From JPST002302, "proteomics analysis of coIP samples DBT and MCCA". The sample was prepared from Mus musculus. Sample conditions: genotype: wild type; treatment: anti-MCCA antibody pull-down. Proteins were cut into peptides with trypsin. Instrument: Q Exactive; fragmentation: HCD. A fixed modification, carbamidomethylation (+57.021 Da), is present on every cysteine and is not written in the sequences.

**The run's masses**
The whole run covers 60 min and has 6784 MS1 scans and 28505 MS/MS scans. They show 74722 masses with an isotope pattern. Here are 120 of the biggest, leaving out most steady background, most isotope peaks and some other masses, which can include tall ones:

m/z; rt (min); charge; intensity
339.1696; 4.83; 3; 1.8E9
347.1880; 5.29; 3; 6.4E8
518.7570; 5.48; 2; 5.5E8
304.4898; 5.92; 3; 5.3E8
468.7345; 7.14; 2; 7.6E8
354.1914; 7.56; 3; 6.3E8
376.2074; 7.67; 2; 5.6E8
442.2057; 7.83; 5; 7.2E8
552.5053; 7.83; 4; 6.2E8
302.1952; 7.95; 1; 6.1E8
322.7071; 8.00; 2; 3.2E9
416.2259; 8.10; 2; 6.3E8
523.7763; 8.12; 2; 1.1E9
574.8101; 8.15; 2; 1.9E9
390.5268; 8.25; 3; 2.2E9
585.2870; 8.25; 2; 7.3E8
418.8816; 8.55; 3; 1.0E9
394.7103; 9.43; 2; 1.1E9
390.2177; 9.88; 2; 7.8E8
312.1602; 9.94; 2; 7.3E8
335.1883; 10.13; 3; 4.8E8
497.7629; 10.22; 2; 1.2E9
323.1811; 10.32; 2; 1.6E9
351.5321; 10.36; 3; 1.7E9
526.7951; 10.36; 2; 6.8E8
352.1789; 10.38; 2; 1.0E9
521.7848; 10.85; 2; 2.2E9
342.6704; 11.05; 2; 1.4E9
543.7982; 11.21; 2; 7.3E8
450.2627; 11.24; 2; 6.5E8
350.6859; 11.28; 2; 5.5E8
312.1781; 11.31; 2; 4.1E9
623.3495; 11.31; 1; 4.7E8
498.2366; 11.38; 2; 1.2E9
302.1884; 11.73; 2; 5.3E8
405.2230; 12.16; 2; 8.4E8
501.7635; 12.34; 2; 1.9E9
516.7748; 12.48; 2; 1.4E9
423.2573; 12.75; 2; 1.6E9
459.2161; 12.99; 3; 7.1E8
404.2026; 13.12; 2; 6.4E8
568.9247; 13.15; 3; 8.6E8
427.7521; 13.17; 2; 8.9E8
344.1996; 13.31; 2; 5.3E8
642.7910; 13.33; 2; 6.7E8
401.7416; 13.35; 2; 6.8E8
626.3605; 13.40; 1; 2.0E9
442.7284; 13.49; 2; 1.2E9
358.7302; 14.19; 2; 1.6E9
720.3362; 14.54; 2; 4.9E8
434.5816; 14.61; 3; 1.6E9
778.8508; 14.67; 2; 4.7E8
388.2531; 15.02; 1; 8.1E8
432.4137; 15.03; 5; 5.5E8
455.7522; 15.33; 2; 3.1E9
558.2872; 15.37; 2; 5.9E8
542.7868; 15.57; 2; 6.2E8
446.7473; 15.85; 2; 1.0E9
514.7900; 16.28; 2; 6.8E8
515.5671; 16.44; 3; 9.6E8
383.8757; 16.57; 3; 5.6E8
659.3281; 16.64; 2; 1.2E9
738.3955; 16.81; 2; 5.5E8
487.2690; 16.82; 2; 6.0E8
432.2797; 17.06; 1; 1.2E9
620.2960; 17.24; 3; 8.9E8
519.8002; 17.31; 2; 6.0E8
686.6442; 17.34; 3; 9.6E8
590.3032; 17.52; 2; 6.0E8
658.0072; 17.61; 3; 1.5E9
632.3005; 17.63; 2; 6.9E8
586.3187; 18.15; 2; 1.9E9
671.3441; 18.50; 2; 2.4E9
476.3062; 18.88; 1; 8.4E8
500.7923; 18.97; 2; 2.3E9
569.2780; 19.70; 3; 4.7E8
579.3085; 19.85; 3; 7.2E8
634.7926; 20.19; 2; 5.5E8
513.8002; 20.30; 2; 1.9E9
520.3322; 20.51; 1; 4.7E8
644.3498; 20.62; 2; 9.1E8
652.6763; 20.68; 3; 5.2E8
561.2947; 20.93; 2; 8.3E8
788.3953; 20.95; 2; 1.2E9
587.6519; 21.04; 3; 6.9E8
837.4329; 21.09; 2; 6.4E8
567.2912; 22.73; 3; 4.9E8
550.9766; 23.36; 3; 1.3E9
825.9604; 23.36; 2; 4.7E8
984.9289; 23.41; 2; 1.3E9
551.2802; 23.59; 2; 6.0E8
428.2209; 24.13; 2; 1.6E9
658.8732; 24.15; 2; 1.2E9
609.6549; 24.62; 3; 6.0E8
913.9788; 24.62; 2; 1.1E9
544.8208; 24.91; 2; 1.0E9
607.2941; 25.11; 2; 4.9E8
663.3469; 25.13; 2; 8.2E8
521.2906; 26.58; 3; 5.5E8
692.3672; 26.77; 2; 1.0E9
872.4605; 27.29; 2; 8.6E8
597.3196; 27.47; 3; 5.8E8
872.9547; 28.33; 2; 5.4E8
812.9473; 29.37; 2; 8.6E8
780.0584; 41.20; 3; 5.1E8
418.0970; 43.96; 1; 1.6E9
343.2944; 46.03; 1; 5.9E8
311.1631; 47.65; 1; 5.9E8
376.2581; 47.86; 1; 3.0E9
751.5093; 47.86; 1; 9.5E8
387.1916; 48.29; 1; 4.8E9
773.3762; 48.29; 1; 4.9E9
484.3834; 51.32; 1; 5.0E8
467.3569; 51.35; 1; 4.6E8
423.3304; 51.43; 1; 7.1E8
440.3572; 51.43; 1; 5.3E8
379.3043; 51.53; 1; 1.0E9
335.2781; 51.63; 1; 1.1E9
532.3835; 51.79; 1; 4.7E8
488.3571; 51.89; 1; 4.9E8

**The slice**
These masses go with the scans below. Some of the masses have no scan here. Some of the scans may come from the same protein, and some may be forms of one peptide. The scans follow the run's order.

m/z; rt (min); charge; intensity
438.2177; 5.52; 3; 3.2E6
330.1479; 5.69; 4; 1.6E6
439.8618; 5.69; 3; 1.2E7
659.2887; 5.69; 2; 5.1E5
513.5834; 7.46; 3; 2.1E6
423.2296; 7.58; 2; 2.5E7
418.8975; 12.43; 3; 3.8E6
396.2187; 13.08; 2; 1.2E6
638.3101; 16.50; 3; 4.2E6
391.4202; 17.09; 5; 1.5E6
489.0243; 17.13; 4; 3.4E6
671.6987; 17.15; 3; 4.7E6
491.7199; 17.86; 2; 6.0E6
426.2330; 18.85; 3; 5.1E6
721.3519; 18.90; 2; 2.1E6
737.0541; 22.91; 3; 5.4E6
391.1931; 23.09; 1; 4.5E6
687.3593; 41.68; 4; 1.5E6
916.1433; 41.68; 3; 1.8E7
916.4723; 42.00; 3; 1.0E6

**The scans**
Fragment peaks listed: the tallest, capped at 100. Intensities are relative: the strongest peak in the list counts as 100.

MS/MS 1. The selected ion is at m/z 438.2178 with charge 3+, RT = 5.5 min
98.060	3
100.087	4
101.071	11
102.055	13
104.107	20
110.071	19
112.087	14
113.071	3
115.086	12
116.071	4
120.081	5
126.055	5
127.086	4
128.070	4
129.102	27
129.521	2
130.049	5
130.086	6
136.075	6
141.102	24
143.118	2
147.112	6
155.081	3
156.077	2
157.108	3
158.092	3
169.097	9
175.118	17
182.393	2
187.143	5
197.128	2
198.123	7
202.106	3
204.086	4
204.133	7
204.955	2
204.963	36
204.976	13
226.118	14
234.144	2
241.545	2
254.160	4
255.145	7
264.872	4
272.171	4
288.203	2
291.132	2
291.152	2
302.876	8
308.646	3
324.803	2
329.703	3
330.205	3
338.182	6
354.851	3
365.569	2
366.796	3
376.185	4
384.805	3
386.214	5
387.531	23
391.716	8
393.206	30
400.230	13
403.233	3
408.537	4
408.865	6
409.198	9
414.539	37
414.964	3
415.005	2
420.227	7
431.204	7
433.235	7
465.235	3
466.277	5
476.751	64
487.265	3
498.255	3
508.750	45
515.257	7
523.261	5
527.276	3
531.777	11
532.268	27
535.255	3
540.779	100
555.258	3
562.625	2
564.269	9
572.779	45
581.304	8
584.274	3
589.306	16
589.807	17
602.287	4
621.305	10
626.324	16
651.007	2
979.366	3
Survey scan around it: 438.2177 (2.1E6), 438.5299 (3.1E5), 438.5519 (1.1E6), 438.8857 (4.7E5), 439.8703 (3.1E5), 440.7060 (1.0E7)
Proposed peptide: APQSM[Oxidation]RPEAGPR
Reliability: secure, 99%
From: von Willebrand factor A domain-containing protein 1 (Vwa1, Q8R2Z5)
Labelled peaks: 540.779 is y10-CH4SO²⁺ | 476.751 is y9-CH4SO²⁺ | 572.779 is y10²⁺ | 508.750 is y9²⁺ | 414.539 is y11³⁺ | 141.102 is a2 | 589.807 is y11-CH4SO²⁺ iso1 | 175.118 is y1 | 626.324 is y6 | 589.306 is y11-CH4SO²⁺ | 226.118 is AGP internal | 112.087 is immonium R-NH3 | 102.055 is immonium E | 400.230 is y4 | 101.071 is immonium Q | 621.305 is y11²⁺ | 169.097 is b2 | 564.269 is y10-NH3²⁺ | 391.716 is y7²⁺ | 255.145 is y2-NH3 | 433.235 is y8-CH4SO²⁺ | 272.171 is y2 | 254.160 is y2-H2O | 465.235 is y8²⁺ | 158.092 is y1-NH3 | 157.108 is y1-H2O

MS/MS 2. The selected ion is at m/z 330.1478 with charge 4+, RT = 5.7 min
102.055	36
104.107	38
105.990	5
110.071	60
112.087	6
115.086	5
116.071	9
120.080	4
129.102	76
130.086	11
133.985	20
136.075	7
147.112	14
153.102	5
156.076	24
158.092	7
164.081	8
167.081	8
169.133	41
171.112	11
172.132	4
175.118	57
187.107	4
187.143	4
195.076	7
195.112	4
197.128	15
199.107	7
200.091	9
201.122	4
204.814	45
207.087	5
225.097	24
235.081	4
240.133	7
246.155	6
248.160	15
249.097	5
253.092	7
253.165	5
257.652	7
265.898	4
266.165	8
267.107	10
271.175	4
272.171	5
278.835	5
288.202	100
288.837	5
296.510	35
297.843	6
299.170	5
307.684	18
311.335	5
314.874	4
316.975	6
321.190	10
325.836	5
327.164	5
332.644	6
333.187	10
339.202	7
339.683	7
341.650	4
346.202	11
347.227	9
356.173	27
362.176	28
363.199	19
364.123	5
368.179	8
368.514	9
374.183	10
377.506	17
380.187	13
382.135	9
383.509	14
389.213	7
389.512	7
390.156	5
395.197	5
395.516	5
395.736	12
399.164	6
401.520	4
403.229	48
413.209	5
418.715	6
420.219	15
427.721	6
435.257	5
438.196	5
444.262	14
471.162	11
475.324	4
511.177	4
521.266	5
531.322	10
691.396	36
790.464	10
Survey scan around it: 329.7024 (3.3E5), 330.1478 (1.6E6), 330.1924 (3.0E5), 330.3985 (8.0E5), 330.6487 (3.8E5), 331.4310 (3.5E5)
Proposed peptide: N[Deamidated]HEEEM[Oxidation]KDLR
Reliability: secure, 98%
From: Keratin, type I cytoskeletal 10 (KRT10, P13645, Homo sapiens) (or a close relative), a common contaminant
Labelled peaks: 288.202 is y2 | 110.071 is immonium H | 175.118 is y1 | 403.229 is y3 | 102.055 is immonium E | 225.097 is a2 | 307.684 is y5-CH4SO²⁺ | 531.322 is y4 | 382.135 is b3 | 266.165 is y4²⁺ | 339.683 is y5²⁺ | 253.092 is b2 | 158.092 is y1-NH3 | 257.652 is y4-NH3²⁺ | 112.087 is immonium R-NH3 | 364.123 is b3-H2O | 395.197 is y6-H2O²⁺ | 401.520 is y9³⁺ | 271.175 is y2-NH3 | 235.081 is b2-H2O | 511.177 is b4

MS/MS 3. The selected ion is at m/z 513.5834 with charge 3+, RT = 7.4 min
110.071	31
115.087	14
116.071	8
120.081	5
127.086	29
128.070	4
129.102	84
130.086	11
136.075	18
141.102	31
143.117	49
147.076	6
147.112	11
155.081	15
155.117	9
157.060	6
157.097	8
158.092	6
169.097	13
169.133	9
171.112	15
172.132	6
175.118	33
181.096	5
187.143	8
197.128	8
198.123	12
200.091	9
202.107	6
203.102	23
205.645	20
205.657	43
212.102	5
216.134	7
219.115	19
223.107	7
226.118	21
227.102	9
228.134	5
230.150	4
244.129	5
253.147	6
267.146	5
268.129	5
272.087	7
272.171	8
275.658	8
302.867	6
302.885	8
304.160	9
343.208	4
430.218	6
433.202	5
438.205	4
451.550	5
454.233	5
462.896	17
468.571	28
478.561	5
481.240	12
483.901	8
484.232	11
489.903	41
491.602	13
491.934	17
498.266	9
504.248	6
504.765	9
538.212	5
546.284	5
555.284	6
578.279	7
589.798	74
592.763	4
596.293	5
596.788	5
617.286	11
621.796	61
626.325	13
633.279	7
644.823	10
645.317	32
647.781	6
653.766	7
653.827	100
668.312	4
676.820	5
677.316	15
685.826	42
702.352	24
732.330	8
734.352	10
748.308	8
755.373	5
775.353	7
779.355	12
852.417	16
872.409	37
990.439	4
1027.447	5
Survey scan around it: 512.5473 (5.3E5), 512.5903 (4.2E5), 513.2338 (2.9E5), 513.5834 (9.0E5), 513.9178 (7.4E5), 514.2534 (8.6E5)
Compared with scan 1, the neutral mass is about 226.10 Da heavier. Shared peaks include scan 1's b2. Shifted by that mass, divided by the ion's charge: that scan's y2 to 498.266 (y4 here), y4 to 626.325 (y6 here), y6 to 852.417 (y8 here), y7²⁺ to 504.765 (y9²⁺ here), y8²⁺ to 578.279 (y10²⁺ here).
Proposed peptide: APQSM[Oxidation]RPEAGPREP
Reliability: secure, 99%
From: von Willebrand factor A domain-containing protein 1 (Vwa1, Q8R2Z5)
Labelled peaks: 653.827 is y12-CH4SO²⁺ | 589.798 is y11-CH4SO²⁺ | 621.796 is y11²⁺ | 685.826 is y12²⁺ | 489.903 is y13³⁺ | 141.102 is a2 | 702.352 is y13-CH4SO²⁺ | 852.417 is y8 | 677.316 is y12-NH3²⁺ | 169.097 is b2 | 626.325 is y6 | 481.240 is y4-NH3 | 734.352 is y13²⁺ | 504.765 is y9²⁺ | 227.102 is y2-H2O | 498.266 is y4 | 116.071 is y1 | 578.279 is y10²⁺ | 555.284 is y5 | 676.820 is y12-H2O²⁺ | 546.284 is y10-CH4SO²⁺ | 755.373 is y7

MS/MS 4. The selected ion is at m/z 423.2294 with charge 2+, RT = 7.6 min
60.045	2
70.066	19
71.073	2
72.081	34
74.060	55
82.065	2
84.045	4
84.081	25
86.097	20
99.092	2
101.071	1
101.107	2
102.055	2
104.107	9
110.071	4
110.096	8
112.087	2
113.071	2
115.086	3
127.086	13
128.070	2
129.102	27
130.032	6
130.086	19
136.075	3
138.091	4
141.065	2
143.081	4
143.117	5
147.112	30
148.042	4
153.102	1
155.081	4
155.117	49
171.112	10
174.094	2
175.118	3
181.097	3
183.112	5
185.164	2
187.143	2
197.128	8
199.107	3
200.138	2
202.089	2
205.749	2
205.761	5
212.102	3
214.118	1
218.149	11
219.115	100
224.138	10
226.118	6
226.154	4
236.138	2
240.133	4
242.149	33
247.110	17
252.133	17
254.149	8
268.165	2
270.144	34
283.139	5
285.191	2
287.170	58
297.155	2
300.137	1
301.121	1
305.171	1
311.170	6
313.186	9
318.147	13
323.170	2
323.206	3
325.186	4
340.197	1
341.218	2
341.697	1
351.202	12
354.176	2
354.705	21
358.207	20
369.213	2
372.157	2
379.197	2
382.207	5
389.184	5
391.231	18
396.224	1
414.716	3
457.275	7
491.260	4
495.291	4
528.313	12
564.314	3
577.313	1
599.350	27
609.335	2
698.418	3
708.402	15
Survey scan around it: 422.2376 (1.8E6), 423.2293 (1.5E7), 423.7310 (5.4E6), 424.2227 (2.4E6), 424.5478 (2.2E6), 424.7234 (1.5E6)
Proposed peptide: [Delta:H(2)C(2)]-TAAVCVAK
Reliability: probable, 85%
From: AP-1 complex subunit beta-1 (Ap1b1, O35643) (or a close relative)
Labelled peaks: 74.060 is immonium T | 72.081 is immonium V | 270.144 is b3 | 242.149 is a3 | 147.112 is y1 | 129.102 is y1-H2O | 84.081 is immonium K-NH3 | 130.086 is y1-NH3 | 252.133 is b3-H2O | 351.202 is b4-H2O | 218.149 is y2 | 171.112 is a2 | 414.716 is p-NH3²⁺ | 181.097 is b2-H2O | 199.107 is b2 | 200.138 is y2-H2O | 369.213 is b4 | 101.107 is immonium K | 128.070 is b1 | 341.218 is a4

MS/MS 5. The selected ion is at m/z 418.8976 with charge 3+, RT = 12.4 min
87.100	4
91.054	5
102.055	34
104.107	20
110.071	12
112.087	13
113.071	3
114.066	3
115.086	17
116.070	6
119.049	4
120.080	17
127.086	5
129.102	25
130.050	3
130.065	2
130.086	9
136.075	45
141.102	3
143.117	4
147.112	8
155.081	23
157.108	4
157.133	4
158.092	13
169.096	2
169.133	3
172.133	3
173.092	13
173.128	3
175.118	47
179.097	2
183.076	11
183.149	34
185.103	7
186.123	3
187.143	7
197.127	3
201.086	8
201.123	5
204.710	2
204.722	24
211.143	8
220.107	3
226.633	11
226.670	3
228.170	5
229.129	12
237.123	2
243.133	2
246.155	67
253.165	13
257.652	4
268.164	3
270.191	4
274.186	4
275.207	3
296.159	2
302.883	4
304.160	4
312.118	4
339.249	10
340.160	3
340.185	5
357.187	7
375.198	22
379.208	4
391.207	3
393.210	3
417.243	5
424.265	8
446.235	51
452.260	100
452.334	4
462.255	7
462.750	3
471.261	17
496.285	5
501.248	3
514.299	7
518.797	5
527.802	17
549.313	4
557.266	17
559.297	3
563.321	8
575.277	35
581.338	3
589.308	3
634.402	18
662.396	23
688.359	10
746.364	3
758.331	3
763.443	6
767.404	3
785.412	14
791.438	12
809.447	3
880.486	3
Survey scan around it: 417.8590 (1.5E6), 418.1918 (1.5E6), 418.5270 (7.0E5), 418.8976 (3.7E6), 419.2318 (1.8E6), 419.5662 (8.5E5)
Proposed peptide: EALRPLEAEAR
Reliability: secure, 99%
From: Syncoilin (Sync, Q9EPM5)
Labelled peaks: 452.260 is b4-H2O | 246.155 is y2 | 446.235 is y4 | 175.118 is y1 | 575.277 is y5 | 102.055 is a1 | 183.149 is PL-CO internal | 662.396 is b6-H2O | 375.198 is y3 | 527.802 is y9²⁺ | 471.261 is y8²⁺ | 557.266 is y5-H2O | 785.412 is y7 | 173.092 is a2 | 112.087 is immonium R-NH3 | 158.092 is y1-NH3 | 791.438 is b7-H2O | 229.129 is y2-NH3 | 226.633 is b4-H2O²⁺ | 183.076 is b2-H2O | 688.359 is y6 | 563.321 is y10²⁺ | 201.086 is b2 | 211.143 is PL internal | 462.255 is y8-H2O²⁺ | 357.187 is y3-H2O | 340.185 is PLE internal | 518.797 is y9-H2O²⁺ | 496.285 is RPLE internal | 549.313 is b5-H2O | 270.191 is LR internal | 157.108 is y1-H2O | 767.404 is y7-H2O | 393.210 is y7²⁺ | 809.447 is b7 | 462.750 is y8-NH3²⁺ | 880.486 is b8 | 296.159 is b3-H2O | 243.133 is LE internal | 179.097 is y3-H2O²⁺

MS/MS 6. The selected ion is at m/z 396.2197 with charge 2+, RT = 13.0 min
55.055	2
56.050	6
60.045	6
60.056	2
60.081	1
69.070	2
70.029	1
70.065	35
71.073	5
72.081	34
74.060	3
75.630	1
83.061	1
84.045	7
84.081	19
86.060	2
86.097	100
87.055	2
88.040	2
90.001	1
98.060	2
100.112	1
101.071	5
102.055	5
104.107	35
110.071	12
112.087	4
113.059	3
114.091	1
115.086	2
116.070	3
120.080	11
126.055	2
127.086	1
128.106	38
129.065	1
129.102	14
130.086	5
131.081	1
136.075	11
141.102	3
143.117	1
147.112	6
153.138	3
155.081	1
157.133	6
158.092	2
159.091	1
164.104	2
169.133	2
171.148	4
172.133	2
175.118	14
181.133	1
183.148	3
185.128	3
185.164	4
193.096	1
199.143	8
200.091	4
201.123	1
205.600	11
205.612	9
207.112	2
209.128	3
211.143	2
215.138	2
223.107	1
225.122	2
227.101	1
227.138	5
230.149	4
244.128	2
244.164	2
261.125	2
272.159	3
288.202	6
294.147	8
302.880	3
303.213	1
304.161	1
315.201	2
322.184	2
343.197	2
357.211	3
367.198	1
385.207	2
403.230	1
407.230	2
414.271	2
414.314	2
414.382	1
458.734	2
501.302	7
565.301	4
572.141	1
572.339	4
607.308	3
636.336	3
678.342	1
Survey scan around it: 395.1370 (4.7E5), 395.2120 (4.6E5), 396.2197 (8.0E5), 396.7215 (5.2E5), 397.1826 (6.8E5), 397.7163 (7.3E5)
Proposed peptide: unidentified

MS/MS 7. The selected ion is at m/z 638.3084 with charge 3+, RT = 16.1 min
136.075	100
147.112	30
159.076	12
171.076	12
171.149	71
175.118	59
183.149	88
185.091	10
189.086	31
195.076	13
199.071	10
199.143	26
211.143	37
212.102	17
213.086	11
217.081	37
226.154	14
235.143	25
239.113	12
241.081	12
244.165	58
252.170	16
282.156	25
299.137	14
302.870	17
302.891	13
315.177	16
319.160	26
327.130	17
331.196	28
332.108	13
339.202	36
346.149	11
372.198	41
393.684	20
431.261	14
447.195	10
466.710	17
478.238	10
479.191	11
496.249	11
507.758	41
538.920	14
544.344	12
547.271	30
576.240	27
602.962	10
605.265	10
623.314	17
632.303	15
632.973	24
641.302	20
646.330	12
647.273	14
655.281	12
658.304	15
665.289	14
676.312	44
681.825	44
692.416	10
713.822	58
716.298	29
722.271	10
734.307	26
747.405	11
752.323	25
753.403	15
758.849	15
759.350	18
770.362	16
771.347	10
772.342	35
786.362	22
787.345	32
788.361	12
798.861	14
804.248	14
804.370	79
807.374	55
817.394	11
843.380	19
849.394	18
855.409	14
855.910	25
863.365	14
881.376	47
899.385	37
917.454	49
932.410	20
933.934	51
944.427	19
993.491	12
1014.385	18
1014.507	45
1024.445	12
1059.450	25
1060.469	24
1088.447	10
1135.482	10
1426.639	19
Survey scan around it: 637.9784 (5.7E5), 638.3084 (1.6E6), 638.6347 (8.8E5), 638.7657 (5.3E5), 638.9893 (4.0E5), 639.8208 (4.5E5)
Proposed peptide: EPHTEASFPLQESESPK
Reliability: probable, 90%
From: Syncoilin (Sync, Q9EPM5)
Labelled peaks: 804.370 is y7 | 244.165 is y2 | 917.454 is y8 | 881.376 is b8-H2O | 1014.507 is y9 | 676.312 is y6 | 507.758 is y9²⁺ | 899.385 is b8 | 339.202 is PLQ internal | 787.345 is y7-NH3 | 147.112 is y1 | 547.271 is y5 | 331.196 is y3 | 576.240 is b5-H2O | 734.307 is b7-H2O | 752.323 is b7 | 786.362 is y7-H2O | 393.684 is y7-H2O²⁺ | 658.304 is y6-H2O | 647.273 is b6-H2O | 665.289 is b6 | 226.154 is y2-H2O | 346.149 is b3-H2O | 447.195 is b4-H2O

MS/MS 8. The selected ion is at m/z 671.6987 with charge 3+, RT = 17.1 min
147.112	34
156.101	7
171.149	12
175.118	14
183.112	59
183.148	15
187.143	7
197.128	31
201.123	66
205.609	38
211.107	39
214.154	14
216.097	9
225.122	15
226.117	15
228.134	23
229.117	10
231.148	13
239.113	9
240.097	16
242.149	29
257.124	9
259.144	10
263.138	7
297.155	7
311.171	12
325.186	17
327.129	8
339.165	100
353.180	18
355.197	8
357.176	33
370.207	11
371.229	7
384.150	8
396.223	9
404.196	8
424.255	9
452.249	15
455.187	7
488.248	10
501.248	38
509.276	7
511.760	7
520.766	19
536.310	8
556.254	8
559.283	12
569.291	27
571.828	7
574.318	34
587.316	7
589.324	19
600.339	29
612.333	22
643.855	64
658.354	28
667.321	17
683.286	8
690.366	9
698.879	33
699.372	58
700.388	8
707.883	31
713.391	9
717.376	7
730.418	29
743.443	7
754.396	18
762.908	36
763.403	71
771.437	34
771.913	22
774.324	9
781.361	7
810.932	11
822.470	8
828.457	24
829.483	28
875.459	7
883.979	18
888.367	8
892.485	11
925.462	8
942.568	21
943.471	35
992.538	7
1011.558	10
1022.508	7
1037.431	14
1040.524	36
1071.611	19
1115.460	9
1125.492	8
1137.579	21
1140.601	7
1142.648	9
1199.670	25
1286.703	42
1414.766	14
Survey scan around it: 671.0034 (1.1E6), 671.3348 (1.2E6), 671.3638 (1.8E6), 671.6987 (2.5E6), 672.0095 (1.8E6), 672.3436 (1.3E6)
Proposed peptide: QVQLQQSGAELVRPGSSVK selected as M+2
Reliability: probable, 90%
Labelled peaks: 339.165 is b3-NH3 | 763.403 is y15-NH3²⁺ | 643.855 is y13²⁺ | 699.372 is y14-NH3²⁺ | 1286.703 is y13 | 211.107 is b2-NH3 | 762.908 is y15-H2O²⁺ | 147.112 is y1 | 574.318 is y6 | 698.879 is y14-H2O²⁺ | 707.883 is y14²⁺ | 242.149 is QL internal | 730.418 is y7 | 600.339 is y12²⁺ | 829.483 is y8 | 1199.670 is y12 | 828.457 is y16²⁺ | 228.134 is b2 | 771.913 is y15²⁺ | 942.568 is y9 | 1071.611 is y10 | 883.979 is y17-NH3²⁺ | 452.249 is b4-NH3 | 214.154 is QL-CO internal | 1414.766 is y14 | 370.207 is QLQ internal | 892.485 is y17²⁺ | 216.097 is QS internal | 257.124 is QQ internal | 1142.648 is y11 | 713.391 is y7-NH3 | 536.310 is y10²⁺ | 571.828 is y11²⁺

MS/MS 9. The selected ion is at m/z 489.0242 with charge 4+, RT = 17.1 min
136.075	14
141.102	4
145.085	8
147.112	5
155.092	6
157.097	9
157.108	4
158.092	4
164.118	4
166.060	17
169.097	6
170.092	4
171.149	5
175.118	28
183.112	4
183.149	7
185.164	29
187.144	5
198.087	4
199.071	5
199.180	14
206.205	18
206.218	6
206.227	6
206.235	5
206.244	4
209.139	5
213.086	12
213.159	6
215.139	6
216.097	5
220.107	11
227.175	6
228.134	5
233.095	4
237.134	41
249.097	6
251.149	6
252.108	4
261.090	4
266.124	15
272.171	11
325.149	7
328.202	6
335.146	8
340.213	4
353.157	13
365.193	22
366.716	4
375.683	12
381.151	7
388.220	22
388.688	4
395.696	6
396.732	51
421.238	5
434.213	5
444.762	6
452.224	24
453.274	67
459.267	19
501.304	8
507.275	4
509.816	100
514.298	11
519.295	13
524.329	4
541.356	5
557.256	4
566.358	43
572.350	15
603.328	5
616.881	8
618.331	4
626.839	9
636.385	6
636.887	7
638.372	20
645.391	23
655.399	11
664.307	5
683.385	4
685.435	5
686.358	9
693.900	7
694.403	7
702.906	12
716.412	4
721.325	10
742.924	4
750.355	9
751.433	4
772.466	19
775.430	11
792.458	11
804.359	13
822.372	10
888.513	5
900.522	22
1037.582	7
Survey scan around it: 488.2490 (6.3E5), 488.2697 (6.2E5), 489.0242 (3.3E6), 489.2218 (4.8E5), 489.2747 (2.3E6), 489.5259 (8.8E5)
Proposed peptide: VHQSPDGTLLIHNLRPR
Reliability: secure, 99%
From: Papilin (Papln, Q9EPX2)
Labelled peaks: 509.816 is y8²⁺ | 453.274 is y7²⁺ | 396.732 is y6²⁺ | 566.358 is y9²⁺ | 237.134 is b2 | 175.118 is y1 | 452.224 is b4 | 645.391 is y11²⁺ | 388.220 is y6-NH3²⁺ | 365.193 is b3 | 638.372 is y5-NH3 | 266.124 is HQ internal | 199.180 is LL-CO internal | 804.359 is b8-H2O | 353.157 is HQS internal | 702.906 is y12²⁺ | 213.086 is PD internal | 272.171 is y2 | 775.430 is y6-NH3 | 655.399 is y5 | 792.458 is y6 | 822.372 is b8 | 721.325 is b7 | 616.881 is y10²⁺ | 335.146 is HQS-H2O internal | 501.304 is y8-NH3²⁺ | 636.887 is y11-H2O²⁺ iso1 | 694.403 is y12-H2O²⁺ iso1 | 693.900 is y12-H2O²⁺ | 215.139 is TL internal | 251.149 is IH internal | 636.385 is y11-H2O²⁺ | 227.175 is LL internal | 444.762 is y7-NH3²⁺ | 328.202 is y5²⁺ | 209.139 is a2 | 187.144 is TL-CO internal | 228.134 is NL internal | 664.307 is b6 | 216.097 is QS internal | 541.356 is y4 | 434.213 is b4-H2O | 888.513 is y7-NH3 | 751.433 is y13²⁺ | 198.087 is QS-H2O internal | 158.092 is y1-NH3 | 340.213 is y8³⁺ | 524.329 is y4-NH3 | 157.108 is y1-H2O | 742.924 is y13-NH3²⁺ | 252.108 is HN internal

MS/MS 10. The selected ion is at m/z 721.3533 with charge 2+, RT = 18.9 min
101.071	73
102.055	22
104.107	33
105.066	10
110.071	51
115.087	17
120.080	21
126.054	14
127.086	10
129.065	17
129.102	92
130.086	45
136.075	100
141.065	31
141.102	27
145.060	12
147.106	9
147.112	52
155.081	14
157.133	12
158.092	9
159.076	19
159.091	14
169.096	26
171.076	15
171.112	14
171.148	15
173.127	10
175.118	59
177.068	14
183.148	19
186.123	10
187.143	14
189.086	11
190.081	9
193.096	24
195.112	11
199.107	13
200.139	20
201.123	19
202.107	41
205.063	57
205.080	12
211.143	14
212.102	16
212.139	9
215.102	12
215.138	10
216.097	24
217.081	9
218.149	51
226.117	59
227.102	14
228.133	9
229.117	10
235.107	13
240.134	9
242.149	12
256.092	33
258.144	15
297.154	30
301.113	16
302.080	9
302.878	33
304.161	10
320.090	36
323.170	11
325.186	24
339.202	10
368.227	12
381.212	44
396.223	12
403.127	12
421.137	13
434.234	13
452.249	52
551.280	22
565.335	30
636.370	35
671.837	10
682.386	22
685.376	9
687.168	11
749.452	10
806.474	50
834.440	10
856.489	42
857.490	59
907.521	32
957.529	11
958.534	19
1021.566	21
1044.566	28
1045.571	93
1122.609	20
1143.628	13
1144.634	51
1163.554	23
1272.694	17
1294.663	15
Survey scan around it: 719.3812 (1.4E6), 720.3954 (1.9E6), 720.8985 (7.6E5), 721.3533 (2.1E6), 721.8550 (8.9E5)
Proposed peptide: M[Oxidation]GDTNTGLALAYAK
Reliability: secure, 99%
From: von Willebrand factor A domain-containing protein 1 (Vwa1, Q8R2Z5)
Labelled peaks: 136.075 is immonium Y | 129.102 is y1-H2O | 205.063 is b2 | 147.112 is y1 | 452.249 is y4 | 218.149 is y2 | 806.474 is y8 | 130.086 is y1-NH3 | 381.212 is y3 | 320.090 is b3 | 636.370 is y6 | 256.092 is b3-CH4SO | 907.521 is y9 | 141.065 is b2-CH4SO | 565.335 is y5 | 1021.566 is y10 | 1122.609 is y11 | 200.139 is y2-H2O | 201.123 is y2-NH3 | 1294.663 is y13 | 177.068 is a2 | 421.137 is b4 | 403.127 is b4-H2O | 242.149 is GLA internal | 749.452 is y7 | 302.080 is b3-H2O
Another precursor seems to contribute: APQVSTPTLVEAAR, 2+, precursor 720.39. Ions: 169.096 is b2 | 175.118 is y1 | 297.154 is b3 | 396.223 is b4 | 856.489 is y8 | 957.529 is y9 | 1044.566 is y10 | 1143.628 is y11

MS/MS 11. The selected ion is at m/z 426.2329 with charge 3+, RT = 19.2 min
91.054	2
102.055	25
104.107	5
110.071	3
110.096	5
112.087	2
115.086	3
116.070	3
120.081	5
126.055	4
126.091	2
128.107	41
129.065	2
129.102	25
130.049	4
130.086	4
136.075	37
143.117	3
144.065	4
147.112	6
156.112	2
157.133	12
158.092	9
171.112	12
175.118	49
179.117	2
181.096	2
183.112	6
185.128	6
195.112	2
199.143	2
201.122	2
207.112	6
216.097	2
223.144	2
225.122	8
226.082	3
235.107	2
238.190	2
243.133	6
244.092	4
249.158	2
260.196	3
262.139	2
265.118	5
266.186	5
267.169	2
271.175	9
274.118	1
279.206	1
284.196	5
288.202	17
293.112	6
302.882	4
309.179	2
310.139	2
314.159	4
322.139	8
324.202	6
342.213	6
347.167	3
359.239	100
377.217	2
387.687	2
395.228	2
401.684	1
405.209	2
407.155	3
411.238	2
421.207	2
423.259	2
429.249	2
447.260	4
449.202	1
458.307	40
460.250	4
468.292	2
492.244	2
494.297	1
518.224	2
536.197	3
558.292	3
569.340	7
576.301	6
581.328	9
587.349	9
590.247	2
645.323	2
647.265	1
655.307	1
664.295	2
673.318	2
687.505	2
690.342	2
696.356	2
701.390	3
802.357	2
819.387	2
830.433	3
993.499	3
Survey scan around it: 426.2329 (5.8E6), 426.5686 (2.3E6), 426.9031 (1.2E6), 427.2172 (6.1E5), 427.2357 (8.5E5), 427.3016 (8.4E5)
Proposed peptide: M[Oxidation]TREREVALR
Reliability: probable, 90%
From: Uncharacterized protein (Fibp, Q8BTK1)
Labelled peaks: 359.239 is y3 | 175.118 is y1 | 458.307 is y4 | 102.055 is immonium E | 288.202 is y2 | 587.349 is y5 | 158.092 is y1-NH3 | 271.175 is y2-NH3 | 569.340 is y5-H2O | 342.213 is y3-NH3 | 284.196 is VAL internal | 377.217 is y9³⁺ | 112.087 is immonium R-NH3

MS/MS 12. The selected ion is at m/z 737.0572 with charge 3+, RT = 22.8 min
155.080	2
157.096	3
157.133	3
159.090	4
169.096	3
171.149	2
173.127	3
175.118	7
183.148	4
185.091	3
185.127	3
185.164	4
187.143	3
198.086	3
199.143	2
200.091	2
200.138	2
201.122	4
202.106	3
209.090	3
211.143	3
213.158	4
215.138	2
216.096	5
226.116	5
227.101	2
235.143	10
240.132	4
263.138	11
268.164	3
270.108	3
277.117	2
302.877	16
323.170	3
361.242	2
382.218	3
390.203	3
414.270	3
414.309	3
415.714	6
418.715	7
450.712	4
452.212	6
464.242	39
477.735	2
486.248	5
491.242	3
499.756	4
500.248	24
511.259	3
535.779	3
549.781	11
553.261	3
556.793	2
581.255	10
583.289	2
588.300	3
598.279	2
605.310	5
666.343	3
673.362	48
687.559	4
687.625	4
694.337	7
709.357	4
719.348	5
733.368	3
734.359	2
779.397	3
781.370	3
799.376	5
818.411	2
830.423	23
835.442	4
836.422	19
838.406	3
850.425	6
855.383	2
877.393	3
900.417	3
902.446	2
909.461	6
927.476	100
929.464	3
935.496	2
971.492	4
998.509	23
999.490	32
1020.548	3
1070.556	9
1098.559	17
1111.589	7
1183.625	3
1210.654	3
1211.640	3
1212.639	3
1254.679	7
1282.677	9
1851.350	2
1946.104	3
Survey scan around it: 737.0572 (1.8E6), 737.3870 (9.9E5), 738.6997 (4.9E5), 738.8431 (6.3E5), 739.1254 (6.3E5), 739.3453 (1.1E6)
Proposed peptide: unknown

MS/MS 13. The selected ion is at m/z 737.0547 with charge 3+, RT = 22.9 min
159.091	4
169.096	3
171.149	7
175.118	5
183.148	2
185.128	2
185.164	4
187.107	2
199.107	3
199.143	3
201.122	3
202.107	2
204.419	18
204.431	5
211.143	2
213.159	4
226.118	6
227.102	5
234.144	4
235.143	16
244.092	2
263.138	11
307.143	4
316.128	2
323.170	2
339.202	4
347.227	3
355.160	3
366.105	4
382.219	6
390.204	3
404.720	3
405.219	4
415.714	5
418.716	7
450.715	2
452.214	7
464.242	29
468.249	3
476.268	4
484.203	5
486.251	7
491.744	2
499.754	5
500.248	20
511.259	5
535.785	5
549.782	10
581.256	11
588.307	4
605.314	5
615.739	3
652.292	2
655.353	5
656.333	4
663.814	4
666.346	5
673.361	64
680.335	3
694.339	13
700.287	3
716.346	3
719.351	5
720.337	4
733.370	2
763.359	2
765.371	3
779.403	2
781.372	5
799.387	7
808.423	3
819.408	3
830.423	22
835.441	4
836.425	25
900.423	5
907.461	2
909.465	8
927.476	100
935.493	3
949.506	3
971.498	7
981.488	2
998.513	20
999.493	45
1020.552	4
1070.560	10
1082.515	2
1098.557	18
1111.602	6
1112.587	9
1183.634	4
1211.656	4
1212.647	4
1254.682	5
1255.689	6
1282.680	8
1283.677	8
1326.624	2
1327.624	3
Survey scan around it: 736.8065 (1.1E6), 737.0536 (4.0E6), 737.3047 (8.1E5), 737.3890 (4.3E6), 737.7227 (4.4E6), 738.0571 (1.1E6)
Proposed peptide: not identified

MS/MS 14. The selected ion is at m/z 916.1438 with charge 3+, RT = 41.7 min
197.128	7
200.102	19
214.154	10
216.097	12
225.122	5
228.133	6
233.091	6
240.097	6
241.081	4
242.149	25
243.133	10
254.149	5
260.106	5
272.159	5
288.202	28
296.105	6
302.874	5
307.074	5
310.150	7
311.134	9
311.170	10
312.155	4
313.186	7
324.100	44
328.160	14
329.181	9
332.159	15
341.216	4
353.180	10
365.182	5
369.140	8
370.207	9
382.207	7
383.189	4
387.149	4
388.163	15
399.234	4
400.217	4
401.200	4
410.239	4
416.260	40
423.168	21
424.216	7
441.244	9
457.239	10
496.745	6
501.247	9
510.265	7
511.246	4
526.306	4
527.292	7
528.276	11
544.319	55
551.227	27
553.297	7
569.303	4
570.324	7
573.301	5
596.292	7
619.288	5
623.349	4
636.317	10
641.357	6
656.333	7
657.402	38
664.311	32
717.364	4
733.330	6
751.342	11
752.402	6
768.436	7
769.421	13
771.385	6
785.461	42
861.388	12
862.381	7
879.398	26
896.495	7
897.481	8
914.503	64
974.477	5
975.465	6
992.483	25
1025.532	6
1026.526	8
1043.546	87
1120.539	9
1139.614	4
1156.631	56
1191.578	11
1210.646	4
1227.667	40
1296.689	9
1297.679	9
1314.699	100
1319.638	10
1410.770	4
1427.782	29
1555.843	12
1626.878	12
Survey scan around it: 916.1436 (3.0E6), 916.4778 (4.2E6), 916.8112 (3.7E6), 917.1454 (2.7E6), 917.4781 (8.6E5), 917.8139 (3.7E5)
Proposed peptide: YCVQLSQIQAQISALEEQLQQIR
Reliability: secure, 99%
From: Keratin, type I cytoskeletal 10 (KRT10, P13645, Homo sapiens) (or a close relative), a common contaminant
Labelled peaks: 1314.699 is y11 | 1043.546 is y8 | 914.503 is y7 | 1156.631 is y9 | 544.319 is y4 | 324.100 is b2 | 785.461 is y6 | 416.260 is y3 | 1227.667 is y10 | 657.402 is y5 | 664.311 is b5 | 1427.782 is y12 | 288.202 is y2 | 551.227 is b4 | 879.398 is b7 | 992.483 is b8 | 242.149 is QL internal | 423.168 is b3 | 200.102 is QA internal | 388.163 is CVQ internal | 328.160 is QAQ internal | 769.421 is y13-H2O²⁺ | 861.388 is b7-H2O | 1626.878 is y14 | 1555.843 is y13 | 216.097 is SQ internal | 751.342 is b6 | 1191.578 is b10 | 1319.638 is b11 | 214.154 is QL-CO internal | 457.239 is QLSQ internal | 311.170 is QLS-H2O internal | 636.317 is a5 | 243.133 is LE internal | 1297.679 is y11-NH3 | 329.181 is QLS internal | 1120.539 is b9 | 441.244 is QIQA internal | 501.247 is CVQL internal | 370.207 is QIQ internal | 1296.689 is y11-H2O | 897.481 is y7-NH3 | 1026.526 is y8-NH3 | 369.140 is EEQ-H2O internal | 896.495 is y7-H2O | 862.381 is b7-NH3 | 527.292 is y4-NH3 | 768.436 is y6-NH3 | 313.186 is IQA internal | 1025.532 is y8-H2O | 228.133 is VQ internal | 733.330 is b6-H2O | 975.465 is b8-NH3 | 296.105 is a2 | 272.159 is ISA internal | 974.477 is b8-H2O | 225.122 is LE-H2O internal | 254.149 is ISA-H2O internal | 260.106 is CV internal | 341.216 is VQL internal | 526.306 is y4-H2O | 401.200 is SALE internal | 1210.646 is y10-NH3 | 400.217 is AQIS internal | 399.234 is y3-NH3 | 387.149 is EEQ internal

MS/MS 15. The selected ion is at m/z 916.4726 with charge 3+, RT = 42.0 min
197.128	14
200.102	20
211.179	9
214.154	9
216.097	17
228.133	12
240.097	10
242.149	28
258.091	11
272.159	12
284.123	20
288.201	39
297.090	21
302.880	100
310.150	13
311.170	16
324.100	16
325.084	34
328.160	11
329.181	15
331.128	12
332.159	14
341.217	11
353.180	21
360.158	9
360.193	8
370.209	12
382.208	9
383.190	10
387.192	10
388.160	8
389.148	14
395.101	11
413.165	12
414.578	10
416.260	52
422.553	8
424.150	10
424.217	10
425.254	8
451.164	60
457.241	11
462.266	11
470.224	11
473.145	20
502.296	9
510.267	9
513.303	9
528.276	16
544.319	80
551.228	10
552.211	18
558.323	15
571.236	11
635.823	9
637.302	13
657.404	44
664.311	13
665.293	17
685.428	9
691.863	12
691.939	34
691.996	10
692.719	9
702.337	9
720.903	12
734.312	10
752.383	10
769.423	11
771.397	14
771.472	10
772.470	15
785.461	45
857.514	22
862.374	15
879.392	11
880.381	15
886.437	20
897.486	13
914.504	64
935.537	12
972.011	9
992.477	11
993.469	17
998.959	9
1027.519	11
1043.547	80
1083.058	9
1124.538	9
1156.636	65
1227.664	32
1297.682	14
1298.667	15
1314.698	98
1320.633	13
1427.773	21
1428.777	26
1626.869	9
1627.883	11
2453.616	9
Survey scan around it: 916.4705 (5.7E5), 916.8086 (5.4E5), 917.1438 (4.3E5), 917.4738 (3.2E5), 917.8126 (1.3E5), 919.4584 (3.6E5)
Compared with scan 14, the neutral mass is about 0.99 Da heavier. The peaks in common include that scan's y6, y7, y8, y9, y10, y11, y12 and y14. Moved by the same mass: scan 14's b4 to 552.211, b5 to 665.293, b7 to 880.381, b8 to 993.469, b11 to 1320.633.
Proposed peptide: YCVQ[Deamidated]LSQIQAQISALEEQLQQIR
Reliability: uncertain, 55%
Lower-ranked matches: YCVQLSQ[Deamidated]IQAQISALEEQLQQIR, outside chance, 10%
Localization is not certain.
From: Keratin, type I cytoskeletal 10 (KRT10, P13645, Homo sapiens) (or a close relative), a common contaminant, if the peptide is right
Labelled peaks (first sequence): 1314.698 is y11 | 544.319 is y4 | 1043.547 is y8 | 1156.636 is y9 | 914.504 is y7 | 416.260 is y3 | 785.461 is y6 | 657.404 is y5 | 288.201 is y2 | 1227.664 is y10 | 242.149 is QI internal | 1428.777 is y12 iso1 | 1427.773 is y12 | 200.102 is QA internal | 552.211 is b4 | 993.469 is b8 | 216.097 is SQ internal | 665.293 is b5 | 324.100 is b2 | 311.170 is LSQ-H2O internal | 880.381 is b7 | 329.181 is LSQ internal | 862.374 is b7-H2O | 389.148 is CVQ[Deamidated] internal | 1297.682 is y11-NH3 | 637.302 is a5 | 1320.633 is b11 | 370.209 is QIQ internal | 272.159 is ISA internal | 1627.883 is y14 iso1 | 769.423 is y13-H2O²⁺ | 328.160 is QAQ internal | 457.241 is SQIQ internal | 734.312 is b6-H2O | 214.154 is QI-CO internal | 1626.869 is y14

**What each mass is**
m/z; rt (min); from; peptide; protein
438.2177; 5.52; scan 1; APQSM[Oxidation]RPEAGPR; Vwa1
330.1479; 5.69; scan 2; N[Deamidated]HEEEM[Oxidation]KDLR; KRT10 of Homo sapiens (or a close relative), a contaminant
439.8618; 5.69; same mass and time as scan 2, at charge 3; N[Deamidated]HEEEM[Oxidation]KDLR; KRT10 of Homo sapiens (or a close relative), a contaminant
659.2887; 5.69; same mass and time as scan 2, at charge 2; N[Deamidated]HEEEM[Oxidation]KDLR; KRT10 of Homo sapiens (or a close relative), a contaminant
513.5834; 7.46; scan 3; APQSM[Oxidation]RPEAGPREP; Vwa1
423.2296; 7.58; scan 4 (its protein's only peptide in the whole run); [Delta:H(2)C(2)]-TAAVCVAK; Ap1b1 (or a close relative) (rests on one peptide)
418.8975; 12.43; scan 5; EALRPLEAEAR; Sync
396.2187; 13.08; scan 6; unknown; -
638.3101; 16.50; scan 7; EPHTEASFPLQESESPK; Sync
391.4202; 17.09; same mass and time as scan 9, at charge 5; VHQSPDGTLLIHNLRPR; Papln
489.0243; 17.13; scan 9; VHQSPDGTLLIHNLRPR; Papln
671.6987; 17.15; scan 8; QVQLQQSGAELVRPGSSVK selected as M+2; -
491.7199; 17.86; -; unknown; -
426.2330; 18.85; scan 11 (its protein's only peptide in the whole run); M[Oxidation]TREREVALR; Fibp (rests on one peptide)
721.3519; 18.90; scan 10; M[Oxidation]GDTNTGLALAYAK; Vwa1
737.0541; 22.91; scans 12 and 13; unknown; -
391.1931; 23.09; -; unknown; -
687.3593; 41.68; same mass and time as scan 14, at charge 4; YCVQLSQIQAQISALEEQLQQIR; KRT10 of Homo sapiens (or a close relative), a contaminant
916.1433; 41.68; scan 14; YCVQLSQIQAQISALEEQLQQIR; KRT10 of Homo sapiens (or a close relative), a contaminant
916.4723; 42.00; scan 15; YCVQ[Deamidated]LSQIQAQISALEEQLQQIR (uncertain); KRT10 of Homo sapiens (or a close relative), a contaminant, if the peptide is right

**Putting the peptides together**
- Scans 1, 3 and 10: 3 peptides of von Willebrand factor A domain-containing protein 1 (Vwa1, Q8R2Z5). These scans cover residues 108-121 and 402-415 of its 415 residues.
- Scans 2 and 14: 2 peptides of Keratin, type I cytoskeletal 10 (KRT10, P13645, Homo sapiens), a common contaminant. These scans cover residues 286-295 and 400-422 of its 584 residues. Scan 15 may belong here too.
- Scans 5 and 7: 2 peptides of Syncoilin (Sync, Q9EPM5). These scans cover residues 18-34 and 362-372 of its 470 residues.